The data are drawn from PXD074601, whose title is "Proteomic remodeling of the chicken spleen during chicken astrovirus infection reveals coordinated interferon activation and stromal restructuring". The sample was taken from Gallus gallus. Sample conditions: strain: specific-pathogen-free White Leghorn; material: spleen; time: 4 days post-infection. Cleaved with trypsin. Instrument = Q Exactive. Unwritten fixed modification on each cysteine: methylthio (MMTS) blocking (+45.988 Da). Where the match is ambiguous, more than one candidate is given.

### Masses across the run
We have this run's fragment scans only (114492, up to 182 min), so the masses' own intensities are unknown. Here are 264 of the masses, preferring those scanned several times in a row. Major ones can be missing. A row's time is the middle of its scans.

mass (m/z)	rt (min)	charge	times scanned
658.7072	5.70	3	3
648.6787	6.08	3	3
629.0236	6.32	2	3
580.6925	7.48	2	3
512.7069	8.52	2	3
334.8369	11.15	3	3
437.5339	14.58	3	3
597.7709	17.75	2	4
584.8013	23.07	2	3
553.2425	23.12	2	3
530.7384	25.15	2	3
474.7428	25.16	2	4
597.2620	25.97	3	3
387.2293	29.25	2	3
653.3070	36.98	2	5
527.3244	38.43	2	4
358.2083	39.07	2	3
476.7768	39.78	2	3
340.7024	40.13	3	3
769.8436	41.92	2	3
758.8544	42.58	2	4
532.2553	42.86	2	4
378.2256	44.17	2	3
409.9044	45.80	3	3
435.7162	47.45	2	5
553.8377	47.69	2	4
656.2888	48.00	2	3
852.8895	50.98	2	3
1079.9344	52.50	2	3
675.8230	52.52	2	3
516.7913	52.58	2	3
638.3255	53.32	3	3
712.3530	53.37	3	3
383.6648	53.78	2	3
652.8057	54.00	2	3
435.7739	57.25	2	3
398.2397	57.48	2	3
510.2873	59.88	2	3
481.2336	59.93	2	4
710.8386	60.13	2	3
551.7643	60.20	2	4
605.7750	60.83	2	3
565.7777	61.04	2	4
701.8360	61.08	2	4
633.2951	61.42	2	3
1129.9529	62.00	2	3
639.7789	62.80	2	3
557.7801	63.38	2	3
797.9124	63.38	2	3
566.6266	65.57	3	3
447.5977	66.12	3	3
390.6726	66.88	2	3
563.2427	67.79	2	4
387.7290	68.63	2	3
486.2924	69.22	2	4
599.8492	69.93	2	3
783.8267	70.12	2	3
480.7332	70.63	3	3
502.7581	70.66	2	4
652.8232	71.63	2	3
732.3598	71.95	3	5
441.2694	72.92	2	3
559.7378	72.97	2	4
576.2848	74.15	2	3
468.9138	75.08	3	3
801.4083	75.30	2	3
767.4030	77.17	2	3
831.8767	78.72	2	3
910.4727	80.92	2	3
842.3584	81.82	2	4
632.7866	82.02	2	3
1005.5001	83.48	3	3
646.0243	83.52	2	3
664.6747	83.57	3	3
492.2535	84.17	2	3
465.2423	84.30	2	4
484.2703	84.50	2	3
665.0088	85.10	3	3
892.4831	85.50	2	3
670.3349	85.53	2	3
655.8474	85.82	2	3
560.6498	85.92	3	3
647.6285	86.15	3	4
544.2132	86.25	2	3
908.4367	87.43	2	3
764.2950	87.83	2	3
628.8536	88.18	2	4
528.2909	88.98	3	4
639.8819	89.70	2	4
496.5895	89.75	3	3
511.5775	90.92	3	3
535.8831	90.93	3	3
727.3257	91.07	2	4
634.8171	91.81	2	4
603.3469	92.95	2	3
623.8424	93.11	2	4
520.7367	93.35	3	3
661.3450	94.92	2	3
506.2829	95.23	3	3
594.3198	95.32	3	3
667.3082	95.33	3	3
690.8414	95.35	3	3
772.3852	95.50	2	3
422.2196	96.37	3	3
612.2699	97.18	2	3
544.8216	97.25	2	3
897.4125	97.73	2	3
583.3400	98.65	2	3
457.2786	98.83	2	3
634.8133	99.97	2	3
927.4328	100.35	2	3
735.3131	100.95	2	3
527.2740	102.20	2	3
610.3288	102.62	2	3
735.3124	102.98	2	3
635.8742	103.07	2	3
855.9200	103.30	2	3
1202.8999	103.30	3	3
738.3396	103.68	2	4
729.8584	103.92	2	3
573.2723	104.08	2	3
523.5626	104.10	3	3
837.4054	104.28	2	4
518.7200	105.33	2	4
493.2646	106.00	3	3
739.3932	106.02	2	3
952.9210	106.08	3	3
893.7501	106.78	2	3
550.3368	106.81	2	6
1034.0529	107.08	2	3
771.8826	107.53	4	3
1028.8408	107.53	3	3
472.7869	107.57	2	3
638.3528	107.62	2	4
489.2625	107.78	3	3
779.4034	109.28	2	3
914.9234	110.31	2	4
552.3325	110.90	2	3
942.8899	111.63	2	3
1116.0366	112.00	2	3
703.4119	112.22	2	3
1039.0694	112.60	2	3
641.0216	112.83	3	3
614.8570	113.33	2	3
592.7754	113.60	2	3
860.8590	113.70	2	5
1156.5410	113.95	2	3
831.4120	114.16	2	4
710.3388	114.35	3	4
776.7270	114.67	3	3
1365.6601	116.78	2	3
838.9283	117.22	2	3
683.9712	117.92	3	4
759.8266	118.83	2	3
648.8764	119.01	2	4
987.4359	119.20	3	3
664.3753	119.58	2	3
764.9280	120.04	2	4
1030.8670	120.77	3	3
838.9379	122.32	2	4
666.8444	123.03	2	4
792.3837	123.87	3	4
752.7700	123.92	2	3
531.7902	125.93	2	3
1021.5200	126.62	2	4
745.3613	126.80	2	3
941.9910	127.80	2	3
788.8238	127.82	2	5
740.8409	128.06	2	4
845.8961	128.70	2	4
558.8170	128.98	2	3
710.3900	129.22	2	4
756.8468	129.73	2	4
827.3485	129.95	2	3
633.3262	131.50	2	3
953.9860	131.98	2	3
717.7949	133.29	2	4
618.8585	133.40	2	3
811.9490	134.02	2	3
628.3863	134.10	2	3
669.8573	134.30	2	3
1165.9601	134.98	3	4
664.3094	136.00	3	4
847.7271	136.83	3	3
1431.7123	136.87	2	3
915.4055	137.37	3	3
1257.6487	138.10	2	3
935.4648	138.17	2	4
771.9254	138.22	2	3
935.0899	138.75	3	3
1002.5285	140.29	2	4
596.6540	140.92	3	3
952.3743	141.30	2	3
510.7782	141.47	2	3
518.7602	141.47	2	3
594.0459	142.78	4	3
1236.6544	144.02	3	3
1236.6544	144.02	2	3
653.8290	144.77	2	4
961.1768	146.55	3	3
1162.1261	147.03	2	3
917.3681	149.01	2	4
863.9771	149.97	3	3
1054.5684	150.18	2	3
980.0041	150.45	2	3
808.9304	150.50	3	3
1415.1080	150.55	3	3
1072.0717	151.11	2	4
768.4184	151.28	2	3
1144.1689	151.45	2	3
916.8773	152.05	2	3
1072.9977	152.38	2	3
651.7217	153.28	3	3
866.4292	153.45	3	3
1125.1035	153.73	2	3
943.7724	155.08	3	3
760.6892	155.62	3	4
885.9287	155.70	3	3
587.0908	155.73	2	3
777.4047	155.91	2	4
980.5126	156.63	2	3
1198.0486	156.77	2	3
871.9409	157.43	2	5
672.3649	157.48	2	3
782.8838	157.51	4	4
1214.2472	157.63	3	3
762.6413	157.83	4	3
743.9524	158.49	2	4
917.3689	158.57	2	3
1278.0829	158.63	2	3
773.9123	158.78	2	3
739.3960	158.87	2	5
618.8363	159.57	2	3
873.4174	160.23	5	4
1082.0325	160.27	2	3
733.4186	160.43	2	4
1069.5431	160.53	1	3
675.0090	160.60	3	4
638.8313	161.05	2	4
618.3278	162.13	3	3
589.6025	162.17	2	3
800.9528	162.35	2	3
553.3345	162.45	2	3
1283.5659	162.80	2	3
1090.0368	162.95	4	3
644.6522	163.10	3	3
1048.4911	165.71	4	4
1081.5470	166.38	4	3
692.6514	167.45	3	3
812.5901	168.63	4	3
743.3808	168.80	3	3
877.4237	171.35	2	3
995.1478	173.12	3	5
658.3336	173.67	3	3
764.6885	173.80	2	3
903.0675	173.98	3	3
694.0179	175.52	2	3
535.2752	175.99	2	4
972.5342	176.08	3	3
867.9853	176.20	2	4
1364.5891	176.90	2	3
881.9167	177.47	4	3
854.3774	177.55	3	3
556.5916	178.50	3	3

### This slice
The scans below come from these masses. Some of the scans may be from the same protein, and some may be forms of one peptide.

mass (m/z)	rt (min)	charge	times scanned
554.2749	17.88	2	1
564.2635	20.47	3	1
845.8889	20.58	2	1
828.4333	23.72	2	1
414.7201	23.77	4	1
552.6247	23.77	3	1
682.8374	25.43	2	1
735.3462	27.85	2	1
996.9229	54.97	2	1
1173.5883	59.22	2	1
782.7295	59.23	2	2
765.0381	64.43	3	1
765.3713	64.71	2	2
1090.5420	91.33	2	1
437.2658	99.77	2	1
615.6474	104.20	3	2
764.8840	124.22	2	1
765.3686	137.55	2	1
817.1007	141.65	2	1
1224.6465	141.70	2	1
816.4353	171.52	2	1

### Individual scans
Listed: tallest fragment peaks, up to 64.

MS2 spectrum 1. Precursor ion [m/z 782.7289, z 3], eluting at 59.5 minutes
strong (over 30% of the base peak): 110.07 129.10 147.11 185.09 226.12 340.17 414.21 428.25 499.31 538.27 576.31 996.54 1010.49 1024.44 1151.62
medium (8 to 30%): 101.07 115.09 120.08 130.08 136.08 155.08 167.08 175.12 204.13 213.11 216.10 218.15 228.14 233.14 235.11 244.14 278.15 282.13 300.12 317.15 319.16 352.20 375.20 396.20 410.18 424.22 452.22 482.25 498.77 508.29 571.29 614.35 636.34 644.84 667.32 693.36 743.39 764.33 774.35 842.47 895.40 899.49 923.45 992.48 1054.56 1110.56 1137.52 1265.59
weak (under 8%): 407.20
ID: TLHGVNATESPQNPGVEDAPIAK isolated at M+1 (prob. 0.98)
Protein: LIM domain and actin binding 1 (LIMA1, A0A8V0ZRF8)
Fragment annotation:
996.54,y(10)
110.07,immonium H
1010.49,b(10)
923.45,b(9)
992.48,b(10)-H2O
743.39,y(7)
498.77,y(10)++
899.49,y(9)
693.36,b(7)
1110.56,y(11)
218.15,y(2)
101.07,immonium Q
352.20,b(3)
508.29,b(5)
842.47,y(8)
614.35,y(6)

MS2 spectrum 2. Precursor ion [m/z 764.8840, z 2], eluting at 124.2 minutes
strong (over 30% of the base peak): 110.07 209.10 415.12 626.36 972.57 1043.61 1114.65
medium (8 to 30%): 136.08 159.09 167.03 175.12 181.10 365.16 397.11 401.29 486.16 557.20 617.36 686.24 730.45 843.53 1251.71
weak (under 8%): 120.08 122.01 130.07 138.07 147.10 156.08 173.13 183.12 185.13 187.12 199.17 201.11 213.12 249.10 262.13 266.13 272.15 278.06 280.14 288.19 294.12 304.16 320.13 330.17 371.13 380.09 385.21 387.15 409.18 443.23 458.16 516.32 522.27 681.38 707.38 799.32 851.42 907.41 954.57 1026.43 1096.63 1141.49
ID: CQHAAEIITDLLR (prob. 0.99)
Protein: Far upstream element-binding protein 1 (FUBP1, A0A8V0ZPE4)
Fragment annotation:
1043.61,y(9)
1114.65,y(10)
110.07,immonium H
415.12,b(3)
626.36,y(11)++
972.57,y(8)
209.10,internal HA
401.29,y(3)
843.53,y(7)
730.45,y(6)
1251.71,y(11)
175.12,y(1)
486.16,b(4)
617.36,y(5)
397.11,b(3)-H2O
686.24,b(6)
557.20,b(5)
278.06,b(2)
122.01,a(1)
458.16,a(4)
799.32,b(7)
409.18,internal HAAE
681.38,y(12)-H2O++
280.14,internal HAA
516.32,y(4)
954.57,y(8)-H2O
330.17,internal ITD
385.21,internal AAEI
1096.63,y(10)-H2O

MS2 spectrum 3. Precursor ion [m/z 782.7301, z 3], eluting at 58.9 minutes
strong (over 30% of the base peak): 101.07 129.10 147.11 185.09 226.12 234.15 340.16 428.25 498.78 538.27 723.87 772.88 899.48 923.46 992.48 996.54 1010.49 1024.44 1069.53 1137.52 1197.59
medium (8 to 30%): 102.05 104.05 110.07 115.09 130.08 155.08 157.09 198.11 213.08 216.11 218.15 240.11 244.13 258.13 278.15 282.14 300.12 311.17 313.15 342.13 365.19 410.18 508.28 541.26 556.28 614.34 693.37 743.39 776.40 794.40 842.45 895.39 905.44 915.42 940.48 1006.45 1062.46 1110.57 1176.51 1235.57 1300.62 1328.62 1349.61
ID: TLHGVNATESPQNPGVEDAPIAK isolated at M+1 (prob. 0.98)
Protein: LIM domain and actin binding 1 (LIMA1, A0A8V0ZRF8)
Fragment annotation:
996.54,y(10)
147.11,y(1)
498.78,y(10)++
1010.49,b(10)
340.16,internal PQN
923.46,b(9)
992.48,b(10)-H2O
899.48,y(9)
110.07,immonium H
743.39,y(7)
1110.57,y(11)
218.15,y(2)
693.37,b(7)
905.44,b(9)-H2O
776.40,y(15)++
915.42,b(18)-NH3++
794.40,b(8)
842.45,y(8)
614.34,y(6)
508.28,b(5)

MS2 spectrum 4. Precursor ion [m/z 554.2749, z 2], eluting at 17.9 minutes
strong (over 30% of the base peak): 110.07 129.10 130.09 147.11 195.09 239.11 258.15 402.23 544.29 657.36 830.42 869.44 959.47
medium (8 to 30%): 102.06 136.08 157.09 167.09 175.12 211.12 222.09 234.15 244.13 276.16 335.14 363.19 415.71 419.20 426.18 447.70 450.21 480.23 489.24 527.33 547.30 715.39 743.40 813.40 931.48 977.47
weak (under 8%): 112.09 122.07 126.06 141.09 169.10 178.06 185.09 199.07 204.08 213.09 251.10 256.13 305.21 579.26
ID: THPDPSAPASK (prob. 0.99)
Protein: Medium-chain specific acyl-CoA dehydrogenase, mitochondrial (LOC121108947, A0A8V0X6C0)
Fragment annotation:
239.11,b(2)
869.44,y(9)
147.11,y(1)
657.36,y(7)
130.09,y(1)-NH3
110.07,immonium H
211.12,a(2)
234.15,y(2)
256.13,internal PSA

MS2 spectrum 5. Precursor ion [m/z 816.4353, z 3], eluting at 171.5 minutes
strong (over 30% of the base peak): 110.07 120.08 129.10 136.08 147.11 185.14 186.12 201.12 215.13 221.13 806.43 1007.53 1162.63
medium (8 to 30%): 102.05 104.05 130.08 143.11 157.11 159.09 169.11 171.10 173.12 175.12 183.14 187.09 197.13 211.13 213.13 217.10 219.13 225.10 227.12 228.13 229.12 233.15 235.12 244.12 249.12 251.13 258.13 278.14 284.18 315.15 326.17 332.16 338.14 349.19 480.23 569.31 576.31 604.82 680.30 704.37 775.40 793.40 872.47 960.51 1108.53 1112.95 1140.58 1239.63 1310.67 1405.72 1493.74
ID: TFGKPIVEHQAVSFLLAEMAMK (prob. 0.99)
Protein: Medium-chain specific acyl-CoA dehydrogenase, mitochondrial (LOC121108947, A0A8V0X6C0)
Fragment annotation:
120.08,immonium F
110.07,immonium H
221.13,a(2)
1007.53,y(18)++
147.11,y(1)
102.05,immonium E
249.12,b(2)
1140.58,y(10)
604.82,b(11)++
1310.67,y(12)
104.05,immonium M
793.40,y(7)
569.31,b(10)++
704.37,internal PIVEHQ
680.30,y(6)
1239.63,y(11)
872.47,b(8)
480.23,y(4)
576.31,internal PIVEH
332.16,y(3)-NH3
349.19,y(3)

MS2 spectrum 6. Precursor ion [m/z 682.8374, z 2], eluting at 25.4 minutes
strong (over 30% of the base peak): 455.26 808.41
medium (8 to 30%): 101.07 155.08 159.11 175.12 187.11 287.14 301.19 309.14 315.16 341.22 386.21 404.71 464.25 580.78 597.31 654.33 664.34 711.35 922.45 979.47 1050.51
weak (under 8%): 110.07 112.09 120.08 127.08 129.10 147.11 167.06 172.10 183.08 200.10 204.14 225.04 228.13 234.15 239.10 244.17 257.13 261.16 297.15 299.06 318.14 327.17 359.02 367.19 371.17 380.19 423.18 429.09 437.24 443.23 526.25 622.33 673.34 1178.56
ID: SVQAGNPGGPGGPGGR (prob. 0.99)
Protein: Far upstream element-binding protein 1 (FUBP1, A0A8V0ZPE4)
Fragment annotation:
808.41,y(10)
979.47,b(12)
1050.51,y(13)
159.11,a(2)
315.16,b(3)
175.12,y(1)
101.07,immonium Q
597.31,y(7)
654.33,b(7)
404.71,y(10)++
187.11,b(2)
922.45,b(11)
711.35,b(8)
386.21,b(4)
200.10,internal QA
443.23,b(5)
371.17,internal QAGN
1178.56,y(14)
228.13,internal VQ
257.13,internal QAG
297.15,b(3)-H2O
112.09,immonium R-NH3

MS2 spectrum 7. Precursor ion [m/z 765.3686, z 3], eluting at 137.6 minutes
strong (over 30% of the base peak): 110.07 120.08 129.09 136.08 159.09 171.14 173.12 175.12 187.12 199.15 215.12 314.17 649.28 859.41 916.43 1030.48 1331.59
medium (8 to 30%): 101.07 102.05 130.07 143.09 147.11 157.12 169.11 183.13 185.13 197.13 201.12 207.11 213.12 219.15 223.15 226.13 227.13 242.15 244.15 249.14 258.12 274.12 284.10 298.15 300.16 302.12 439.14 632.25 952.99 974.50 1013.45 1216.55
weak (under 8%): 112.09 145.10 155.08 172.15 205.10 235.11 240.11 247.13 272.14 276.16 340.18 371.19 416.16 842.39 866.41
ID: no peptide assigned
Several fragments fit a peptide of similar m/z: VVDWNGPLPLCDR, 2+, precursor 765.37. Ions: y(1) 175.12, b(2) 199.15, b(3) 314.17, y(3) 439.14, y(5) 649.28, y(7) 859.41, y(8) 916.43, y(9) 1030.48, y(11) 1331.59

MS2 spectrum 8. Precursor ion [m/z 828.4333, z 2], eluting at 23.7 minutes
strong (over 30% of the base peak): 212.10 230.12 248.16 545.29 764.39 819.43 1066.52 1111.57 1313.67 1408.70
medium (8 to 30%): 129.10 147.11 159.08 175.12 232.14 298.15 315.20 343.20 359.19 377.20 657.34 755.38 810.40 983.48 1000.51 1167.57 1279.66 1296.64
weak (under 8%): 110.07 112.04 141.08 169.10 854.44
ID: ASALPEREEKPAETK (prob. 0.99)
Protein: LIM domain and actin binding 1 (LIMA1, A0A8V0ZRF8)
Fragment annotation:
819.43,precursor-H2O++
1111.57,b(10)
545.29,y(5)
212.10,b(3)-H2O
1313.67,y(11)
248.16,y(2)
1408.70,b(13)
983.48,b(9)
657.34,y(11)++
755.38,b(14)++
129.10,y(1)-H2O
1279.66,b(12)
315.20,a(4)
359.19,y(3)-H2O
1296.64,y(11)-NH3
159.08,b(2)
377.20,y(3)
147.11,y(1)
343.20,b(4)
169.10,internal PA
854.44,b(8)

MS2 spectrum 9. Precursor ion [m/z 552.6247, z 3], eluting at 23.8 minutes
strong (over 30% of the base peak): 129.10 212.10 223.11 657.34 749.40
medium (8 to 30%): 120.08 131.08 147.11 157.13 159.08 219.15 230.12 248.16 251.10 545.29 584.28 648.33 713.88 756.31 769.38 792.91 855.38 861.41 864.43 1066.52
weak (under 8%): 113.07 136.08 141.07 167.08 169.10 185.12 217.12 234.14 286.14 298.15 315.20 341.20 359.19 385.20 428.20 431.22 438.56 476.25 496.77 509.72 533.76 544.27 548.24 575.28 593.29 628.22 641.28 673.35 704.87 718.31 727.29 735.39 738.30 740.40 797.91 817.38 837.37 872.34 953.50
The same neutral mass as scan 8, in a different charge state and at about the same time. The peaks in common include scan 8's b(2), y(1), y(2), y(5) and y(11)++.
ID: ASALPEREEKPAETK (prob. 0.99)
Protein: LIM domain and actin binding 1 (LIMA1, A0A8V0ZRF8)
Fragment annotation:
657.34,y(11)++
129.10,y(1)-H2O
749.40,y(13)++
212.10,b(3)-H2O
792.91,y(14)++
713.88,y(12)++
159.08,b(2)
131.08,a(2)
248.16,y(2)
545.29,y(5)
648.33,y(11)-H2O++
147.11,y(1)
769.38,internal PEREEK
740.40,y(13)-H2O++
359.19,y(3)-H2O
431.22,y(4)-NH3
169.10,internal PA
476.25,y(12)+++

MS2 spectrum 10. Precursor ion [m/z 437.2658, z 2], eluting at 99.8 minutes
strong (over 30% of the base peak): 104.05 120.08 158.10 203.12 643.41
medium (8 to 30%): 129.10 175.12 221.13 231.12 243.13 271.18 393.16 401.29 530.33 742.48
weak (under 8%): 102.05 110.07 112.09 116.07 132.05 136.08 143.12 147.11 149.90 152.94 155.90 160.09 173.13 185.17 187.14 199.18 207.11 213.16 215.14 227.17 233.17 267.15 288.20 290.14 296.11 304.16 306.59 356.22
ID: MVLELIR (prob. 0.75); else MVLEIIR (prob. 0.25)
I/L variants: identical fragment masses.
Protein: Far upstream element-binding protein 1 (FUBP1, A0A8V0ZPE4)
Fragment annotation (first sequence):
643.41,y(5)
203.12,a(2)
104.05,immonium M
742.48,y(6)
175.12,y(1)
530.33,y(4)
401.29,y(3)
231.12,b(2)
243.13,internal LE
271.18,y(2)-NH3
356.22,internal LEL
215.14,internal LE-CO
199.18,internal LI-CO
288.20,y(2)
185.17,internal VL-CO
227.17,internal LI
213.16,internal VL
112.09,immonium R-NH3

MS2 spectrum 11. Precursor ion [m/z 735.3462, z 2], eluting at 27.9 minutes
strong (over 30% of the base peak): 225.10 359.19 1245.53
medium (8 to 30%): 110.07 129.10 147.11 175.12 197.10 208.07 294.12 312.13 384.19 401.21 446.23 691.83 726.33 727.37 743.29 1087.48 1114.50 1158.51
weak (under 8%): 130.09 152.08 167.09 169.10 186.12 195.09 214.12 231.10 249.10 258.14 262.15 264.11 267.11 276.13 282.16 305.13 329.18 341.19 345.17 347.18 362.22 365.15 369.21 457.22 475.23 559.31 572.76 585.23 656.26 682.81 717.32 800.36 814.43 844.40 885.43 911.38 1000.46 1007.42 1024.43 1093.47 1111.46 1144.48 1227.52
ID: SHSASDASPALSPDK (prob. 0.99)
Protein: LIM domain and actin binding 1 (LIMA1, A0A8V0ZRF8)
Fragment annotation:
225.10,b(2)
359.19,y(3)
110.07,immonium H
446.23,y(4)
312.13,b(3)
197.10,a(2)
147.11,y(1)
726.33,precursor-H2O++
294.12,b(3)-H2O
691.83,y(14)++
743.29,b(8)
341.19,y(3)-H2O
365.15,b(4)-H2O
559.31,y(5)
911.38,b(10)
656.26,b(7)
369.21,internal SPAL
814.43,y(8)
130.09,y(1)-NH3
585.23,b(6)
169.10,internal PA
1093.47,b(12)-H2O

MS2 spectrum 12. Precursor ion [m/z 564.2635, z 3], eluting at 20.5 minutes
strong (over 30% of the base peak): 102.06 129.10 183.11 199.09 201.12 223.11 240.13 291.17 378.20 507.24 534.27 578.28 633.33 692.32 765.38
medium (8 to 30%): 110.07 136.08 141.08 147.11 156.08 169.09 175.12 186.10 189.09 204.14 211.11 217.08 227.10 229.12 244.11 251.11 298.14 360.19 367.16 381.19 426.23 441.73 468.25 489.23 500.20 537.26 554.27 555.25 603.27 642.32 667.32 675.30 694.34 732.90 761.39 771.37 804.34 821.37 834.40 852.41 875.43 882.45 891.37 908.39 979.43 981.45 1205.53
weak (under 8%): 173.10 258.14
ID: EVEKPEASENAESSGK (prob. 0.99)
Protein: LIM domain and actin binding 1 (LIMA1, A0A8V0ZRF8)
Fragment annotation:
102.06,a(1)
692.32,y(7)
201.12,a(2)
378.20,y(4)
507.24,y(5)
578.28,y(6)
765.38,b(7)-H2O
291.17,y(3)
694.34,b(6)-H2O
204.14,y(2)
211.11,b(2)-H2O
675.30,y(7)-NH3
489.23,y(5)-H2O
603.27,y(12)++
821.37,y(8)
1205.53,y(12)
804.34,y(8)-NH3
908.39,y(9)
852.41,b(8)-H2O
981.45,b(9)-H2O
229.12,b(2)
667.32,y(13)++
979.43,y(10)
468.25,b(4)-H2O
891.37,y(9)-NH3

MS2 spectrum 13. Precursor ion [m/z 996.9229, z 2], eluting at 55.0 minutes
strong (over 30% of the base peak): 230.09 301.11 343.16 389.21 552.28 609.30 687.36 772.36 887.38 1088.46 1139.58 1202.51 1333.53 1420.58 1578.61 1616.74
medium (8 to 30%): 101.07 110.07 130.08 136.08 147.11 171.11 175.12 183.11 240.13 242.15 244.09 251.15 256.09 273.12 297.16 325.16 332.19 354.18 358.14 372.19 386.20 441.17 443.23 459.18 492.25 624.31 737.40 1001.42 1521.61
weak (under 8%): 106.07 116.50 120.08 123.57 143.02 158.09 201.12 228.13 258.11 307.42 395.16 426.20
ID: IGGDAGTSMNSNDYGYGGQK isolated at M+1 (prob. 0.99)
Protein: Far upstream element-binding protein 1 (FUBP1, A0A8V0ZPE4)
Fragment annotation:
609.30,y(6)
389.21,y(4)
1202.51,y(11)
1420.58,y(13)
772.36,y(7)
1088.46,y(10)
301.11,internal GGDA
343.16,b(4)
887.38,y(8)
552.28,y(5)
1001.42,y(9)
1521.61,y(14)
332.19,y(3)
147.11,y(1)
244.09,internal GDA
136.08,immonium Y
171.11,b(2)
130.08,y(1)-NH3
101.07,immonium Q
372.19,y(4)-NH3
228.13,b(3)

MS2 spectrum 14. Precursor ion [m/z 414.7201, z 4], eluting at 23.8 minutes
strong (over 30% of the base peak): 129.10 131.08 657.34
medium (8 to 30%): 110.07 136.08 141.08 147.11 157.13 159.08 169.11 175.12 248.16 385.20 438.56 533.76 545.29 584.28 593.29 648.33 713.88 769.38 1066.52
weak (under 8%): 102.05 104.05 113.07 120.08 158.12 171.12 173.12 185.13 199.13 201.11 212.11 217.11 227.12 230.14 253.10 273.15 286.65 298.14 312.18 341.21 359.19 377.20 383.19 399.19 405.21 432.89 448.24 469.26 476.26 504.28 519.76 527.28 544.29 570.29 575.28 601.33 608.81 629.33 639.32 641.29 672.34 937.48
Same neutral mass as scan 8, in a different charge state and at about the same time. The peaks in common include that scan's b(2), y(1), y(2), y(3), y(5) and y(11)++.
ID: ASALPEREEKPAETK (prob. 0.99)
Protein: LIM domain and actin binding 1 (LIMA1, A0A8V0ZRF8)
Fragment annotation:
657.34,y(11)++
131.08,a(2)
159.08,b(2)
438.56,y(11)+++
248.16,y(2)
545.29,y(5)
648.33,y(11)-H2O++
769.38,internal PEREEK
147.11,y(1)
713.88,y(12)++
641.29,internal PEREE
273.15,y(5)++
608.81,y(10)++
298.14,internal PAE
359.19,y(3)-H2O
544.29,y(9)++
448.24,y(4)
476.26,y(12)+++
377.20,y(3)
399.19,internal PAET
527.28,y(5)-H2O

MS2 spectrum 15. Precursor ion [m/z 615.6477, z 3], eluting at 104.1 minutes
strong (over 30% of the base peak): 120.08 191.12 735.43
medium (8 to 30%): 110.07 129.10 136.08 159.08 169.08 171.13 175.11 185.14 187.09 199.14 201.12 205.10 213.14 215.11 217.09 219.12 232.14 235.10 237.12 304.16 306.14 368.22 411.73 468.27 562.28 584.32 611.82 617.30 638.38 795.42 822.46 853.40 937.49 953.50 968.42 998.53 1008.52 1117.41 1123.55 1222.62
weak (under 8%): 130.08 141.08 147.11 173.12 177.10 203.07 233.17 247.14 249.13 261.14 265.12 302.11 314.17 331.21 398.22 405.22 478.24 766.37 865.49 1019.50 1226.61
ID: AFTGFVVDADSPGIHVGR (prob. 0.99)
Protein: Medium-chain specific acyl-CoA dehydrogenase, mitochondrial (LOC121108947, A0A8V0X6C0)
Fragment annotation:
120.08,immonium F
191.12,a(2)
735.43,y(7)
1123.55,y(11)
822.46,y(8)
368.22,y(7)++
468.27,y(4)
306.14,internal FTG
232.14,y(2)
1222.62,y(12)
937.49,y(9)
1008.52,y(10)
110.07,immonium H
205.10,internal GF
411.73,y(8)++
638.38,y(6)
611.82,y(12)++
562.28,y(11)++
331.21,y(3)
405.22,internal TGFV
247.14,internal FV
177.10,internal GF-CO

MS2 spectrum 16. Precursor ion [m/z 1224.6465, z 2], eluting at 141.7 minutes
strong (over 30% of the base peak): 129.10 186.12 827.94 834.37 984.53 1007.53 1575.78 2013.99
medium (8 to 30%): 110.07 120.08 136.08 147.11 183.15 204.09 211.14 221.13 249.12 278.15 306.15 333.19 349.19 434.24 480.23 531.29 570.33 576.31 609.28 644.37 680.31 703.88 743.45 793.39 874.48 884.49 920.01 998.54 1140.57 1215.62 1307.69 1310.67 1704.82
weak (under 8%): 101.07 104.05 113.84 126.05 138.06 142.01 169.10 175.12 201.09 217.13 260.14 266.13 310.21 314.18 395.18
ID: TFGKPIVEHQAVSFLLAEMAMK isolated at M+1 (prob. 0.99)
Protein: Medium-chain specific acyl-CoA dehydrogenase, mitochondrial (LOC121108947, A0A8V0X6C0)
Fragment annotation:
186.12,internal GK
129.10,y(1)-H2O
1007.53,y(18)++
984.53,b(18)++
827.94,b(15)++
1575.78,y(14)
480.23,y(4)
920.01,b(17)++
884.49,b(16)++
221.13,a(2)
680.31,y(6)
1215.62,precursor-NH3++
1310.67,y(12)
278.15,y(2)
1140.57,y(10)
1307.69,b(12)
1704.82,y(15)
147.11,y(1)
349.19,y(3)
793.39,y(7)
120.08,immonium F
743.45,b(7)
110.07,immonium H
644.37,b(6)
249.12,b(2)
609.28,y(5)
531.29,b(5)
211.14,internal PI
333.19,internal FGK
434.24,b(4)
183.15,internal PI-CO
306.15,b(3)
576.31,internal PIVEH
104.05,immonium M
310.21,internal PIV
201.09,internal AE
260.14,y(2)-H2O
266.13,internal HQ
101.07,immonium Q

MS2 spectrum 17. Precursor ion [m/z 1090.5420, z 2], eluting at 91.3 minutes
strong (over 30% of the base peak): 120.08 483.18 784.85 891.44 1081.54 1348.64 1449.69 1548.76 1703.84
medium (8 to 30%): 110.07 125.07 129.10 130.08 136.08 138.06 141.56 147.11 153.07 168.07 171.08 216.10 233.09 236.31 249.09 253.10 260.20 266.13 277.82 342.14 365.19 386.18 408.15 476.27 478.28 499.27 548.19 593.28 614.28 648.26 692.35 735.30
ID: QGSSTGLVTTNEIQASESELK isolated at M+1 (prob. 0.90)
Protein: LIM domain and actin binding 1 (LIMA1, A0A8V0ZRF8)
Fragment annotation:
1449.69,y(13)
1548.76,y(14)
1348.64,y(12)
891.44,y(8)
1703.84,b(17)
1081.54,precursor-NH3++
692.35,y(6)
129.10,y(1)-H2O
614.28,b(7)-NH3
260.20,y(2)
216.10,internal TN
476.27,y(4)
342.14,b(4)-H2O
147.11,y(1)

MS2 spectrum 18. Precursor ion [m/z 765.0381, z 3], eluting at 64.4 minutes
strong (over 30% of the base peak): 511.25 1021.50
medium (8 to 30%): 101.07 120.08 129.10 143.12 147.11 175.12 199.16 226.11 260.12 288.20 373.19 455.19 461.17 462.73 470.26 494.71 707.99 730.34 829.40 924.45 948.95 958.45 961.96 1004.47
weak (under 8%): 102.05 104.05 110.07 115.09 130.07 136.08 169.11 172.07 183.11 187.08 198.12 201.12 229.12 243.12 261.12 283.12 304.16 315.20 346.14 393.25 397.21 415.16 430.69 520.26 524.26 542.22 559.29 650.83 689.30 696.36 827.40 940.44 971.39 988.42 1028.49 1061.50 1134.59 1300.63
ID: VAPQNDSFGNQLPPMHQQQR isolated at M+1 (prob. 0.90)
Protein: Far upstream element-binding protein 1 (FUBP1, A0A8V0ZPE4)
Fragment annotation:
1021.50,y(8)
511.25,y(8)++
924.45,y(7)
101.07,immonium Q
175.12,y(1)
1004.47,y(8)-NH3
948.95,y(16)++
143.12,a(2)
462.73,y(7)++
455.19,internal PQND
120.08,immonium F
559.29,y(4)
1061.50,y(18)++
110.07,immonium H
696.36,y(5)
1134.59,y(9)
827.40,y(6)
542.22,internal PQNDS
104.05,immonium M
940.44,y(16)-NH3++

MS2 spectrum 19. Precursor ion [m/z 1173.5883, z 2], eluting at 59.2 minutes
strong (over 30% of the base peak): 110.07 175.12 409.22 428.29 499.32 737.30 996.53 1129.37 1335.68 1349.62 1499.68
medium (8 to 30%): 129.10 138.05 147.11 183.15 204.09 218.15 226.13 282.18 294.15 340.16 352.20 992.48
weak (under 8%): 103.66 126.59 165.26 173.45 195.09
ID: TLHGVNATESPQNPGVEDAPIAK isolated at M+1 (prob. 0.90)
Protein: LIM domain and actin binding 1 (LIMA1, A0A8V0ZRF8)
Fragment annotation:
996.53,y(10)
428.29,y(4)
110.07,immonium H
499.32,y(5)
1335.68,y(13)
409.22,b(4)
352.20,b(3)
992.48,b(10)-H2O
340.16,internal PQN
218.15,y(2)
282.18,internal API
147.11,y(1)
129.10,y(1)-H2O
294.15,internal HGV
195.09,internal HG

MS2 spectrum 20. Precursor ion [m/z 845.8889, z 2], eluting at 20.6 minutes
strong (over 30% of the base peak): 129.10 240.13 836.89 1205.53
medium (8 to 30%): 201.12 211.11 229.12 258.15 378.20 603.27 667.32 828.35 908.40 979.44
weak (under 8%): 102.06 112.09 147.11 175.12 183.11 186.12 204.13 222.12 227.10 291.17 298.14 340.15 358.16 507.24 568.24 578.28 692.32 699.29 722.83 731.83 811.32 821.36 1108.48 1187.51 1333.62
The same neutral mass as scan 12, in a different charge state and at about the same time. Recurring here: that scan's y(6), y(7), y(8), y(9), y(10), y(12), y(12)++ and y(13)++.
ID: EVEKPEASENAESSGK (prob. 0.99)
Protein: LIM domain and actin binding 1 (LIMA1, A0A8V0ZRF8)
Fragment annotation:
1205.53,y(12)
129.10,y(1)-H2O
240.13,internal EK-H2O
836.89,precursor-H2O++
667.32,y(13)++
201.12,a(2)
229.12,b(2)
378.20,y(4)
258.15,internal EK
979.44,y(10)
603.27,y(12)++
908.40,y(9)
211.11,b(2)-H2O
1187.51,y(12)-H2O
291.17,y(3)
204.13,y(2)
358.16,b(3)
731.83,y(14)++
692.32,y(7)
1108.48,y(11)
507.24,y(5)
1333.62,y(13)
340.15,b(3)-H2O
578.28,y(6)
298.14,internal PEA
147.11,y(1)
722.83,y(14)-H2O++
821.36,y(8)
227.10,internal PE
186.12,y(2)-H2O

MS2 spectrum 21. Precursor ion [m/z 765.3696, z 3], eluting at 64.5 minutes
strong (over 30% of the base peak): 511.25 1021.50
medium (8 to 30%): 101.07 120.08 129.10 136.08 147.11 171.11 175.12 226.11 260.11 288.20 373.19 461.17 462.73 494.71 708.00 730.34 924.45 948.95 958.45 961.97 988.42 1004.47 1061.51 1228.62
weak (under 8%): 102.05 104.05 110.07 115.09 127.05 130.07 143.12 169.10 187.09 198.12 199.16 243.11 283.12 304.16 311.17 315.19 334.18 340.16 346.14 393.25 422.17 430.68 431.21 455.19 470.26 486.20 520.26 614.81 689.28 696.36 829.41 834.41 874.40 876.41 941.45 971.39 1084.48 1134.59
ID: VAPQNDSFGNQLPPMHQQQR isolated at M+2 (prob. 0.90)
Protein: Far upstream element-binding protein 1 (FUBP1, A0A8V0ZPE4)
Fragment annotation:
1021.50,y(8)
511.25,y(8)++
924.45,y(7)
175.12,y(1)
101.07,immonium Q
948.95,y(16)++
462.73,y(7)++
1004.47,y(8)-NH3
120.08,immonium F
1061.51,y(18)++
171.11,b(2)
143.12,a(2)
110.07,immonium H
455.19,internal PQND
696.36,y(5)
1134.59,y(9)
834.41,y(14)++
340.16,internal PQN
169.10,internal AP
104.05,immonium M

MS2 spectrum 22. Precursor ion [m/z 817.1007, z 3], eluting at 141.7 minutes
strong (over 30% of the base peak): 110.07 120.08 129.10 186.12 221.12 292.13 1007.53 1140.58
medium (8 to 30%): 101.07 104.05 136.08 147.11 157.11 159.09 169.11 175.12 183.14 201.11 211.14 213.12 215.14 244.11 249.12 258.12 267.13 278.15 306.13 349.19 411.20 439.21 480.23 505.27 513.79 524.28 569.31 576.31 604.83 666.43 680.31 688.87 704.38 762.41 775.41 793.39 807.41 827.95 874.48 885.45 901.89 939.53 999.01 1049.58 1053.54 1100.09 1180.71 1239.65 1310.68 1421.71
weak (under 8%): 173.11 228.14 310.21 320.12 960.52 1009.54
ID: TFGKPIVEHQAVSFLLAEMAMK isolated at M+2 (prob. 0.99)
Protein: Medium-chain specific acyl-CoA dehydrogenase, mitochondrial (LOC121108947, A0A8V0X6C0)
Fragment annotation:
129.10,y(1)-H2O
186.12,internal GK
120.08,immonium F
1007.53,y(18)++
110.07,immonium H
1140.58,y(10)
569.31,b(10)++
249.12,b(2)
604.83,b(11)++
1100.09,y(20)++
147.11,y(1)
704.38,internal PIVEHQ
793.39,y(7)
1310.68,y(12)
680.31,y(6)
211.14,internal PI
827.95,b(15)++
101.07,immonium Q
762.41,b(14)-H2O++
1239.65,y(11)
278.15,y(2)
104.05,immonium M
505.27,b(9)++
480.23,y(4)
1053.54,y(9)
999.01,y(18)-NH3++
576.31,internal PIVEH
349.19,y(3)
688.87,b(13)-H2O++
1421.71,y(13)-NH3
1009.54,b(9)
310.21,internal PIV

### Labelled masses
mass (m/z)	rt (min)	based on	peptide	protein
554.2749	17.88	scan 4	THPDPSAPASK	Medium-chain specific acyl-CoA dehydrogenase, mitochondrial (A0A8V0X6C0)
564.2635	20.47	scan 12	EVEKPEASENAESSGK	LIMA1
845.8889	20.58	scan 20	EVEKPEASENAESSGK	LIMA1
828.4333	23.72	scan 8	ASALPEREEKPAETK	LIMA1
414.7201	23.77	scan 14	ASALPEREEKPAETK	LIMA1
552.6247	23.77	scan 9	ASALPEREEKPAETK	LIMA1
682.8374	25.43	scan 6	SVQAGNPGGPGGPGGR	FUBP1
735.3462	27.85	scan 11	SHSASDASPALSPDK	LIMA1
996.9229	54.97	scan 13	IGGDAGTSMNSNDYGYGGQK isolated at M+1	FUBP1
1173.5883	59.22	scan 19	TLHGVNATESPQNPGVEDAPIAK isolated at M+1	LIMA1
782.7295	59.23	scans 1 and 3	TLHGVNATESPQNPGVEDAPIAK isolated at M+1	LIMA1
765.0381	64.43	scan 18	VAPQNDSFGNQLPPMHQQQR isolated at M+1	FUBP1
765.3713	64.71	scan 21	VAPQNDSFGNQLPPMHQQQR isolated at M+2	FUBP1
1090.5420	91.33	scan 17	QGSSTGLVTTNEIQASESELK isolated at M+1	LIMA1
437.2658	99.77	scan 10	MVLELIR (I or L uncertain)	FUBP1
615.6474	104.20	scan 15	AFTGFVVDADSPGIHVGR	Medium-chain specific acyl-CoA dehydrogenase, mitochondrial (A0A8V0X6C0)
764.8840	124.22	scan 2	CQHAAEIITDLLR	FUBP1
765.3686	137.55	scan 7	no label	-
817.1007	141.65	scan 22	TFGKPIVEHQAVSFLLAEMAMK isolated at M+2	Medium-chain specific acyl-CoA dehydrogenase, mitochondrial (A0A8V0X6C0)
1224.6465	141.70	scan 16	TFGKPIVEHQAVSFLLAEMAMK isolated at M+1	Medium-chain specific acyl-CoA dehydrogenase, mitochondrial (A0A8V0X6C0)
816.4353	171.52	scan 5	TFGKPIVEHQAVSFLLAEMAMK	Medium-chain specific acyl-CoA dehydrogenase, mitochondrial (A0A8V0X6C0)

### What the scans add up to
- Scans 1, 3, 8, 9, 11, 12, 14, 17, 19 and 20: 5 peptides of LIM domain and actin binding 1 (LIMA1, A0A8V0ZRF8). These scans cover residues 169-184, 240-254, 285-305, 486-508 and 520-534 of its 764 residues.
- Scans 2, 6, 10, 13, 18 and 21: 5 peptides of Far upstream element-binding protein 1 (FUBP1, A0A8V0ZPE4). These scans cover residues 43-62, 76-95, 247-253 and 329-357 of its 662 residues.
- Scans 4, 5, 15, 16 and 22: 3 peptides of Medium-chain specific acyl-CoA dehydrogenase, mitochondrial (LOC121108947, A0A8V0X6C0). These scans cover residues 152-180 and 252-273 of its 359 residues.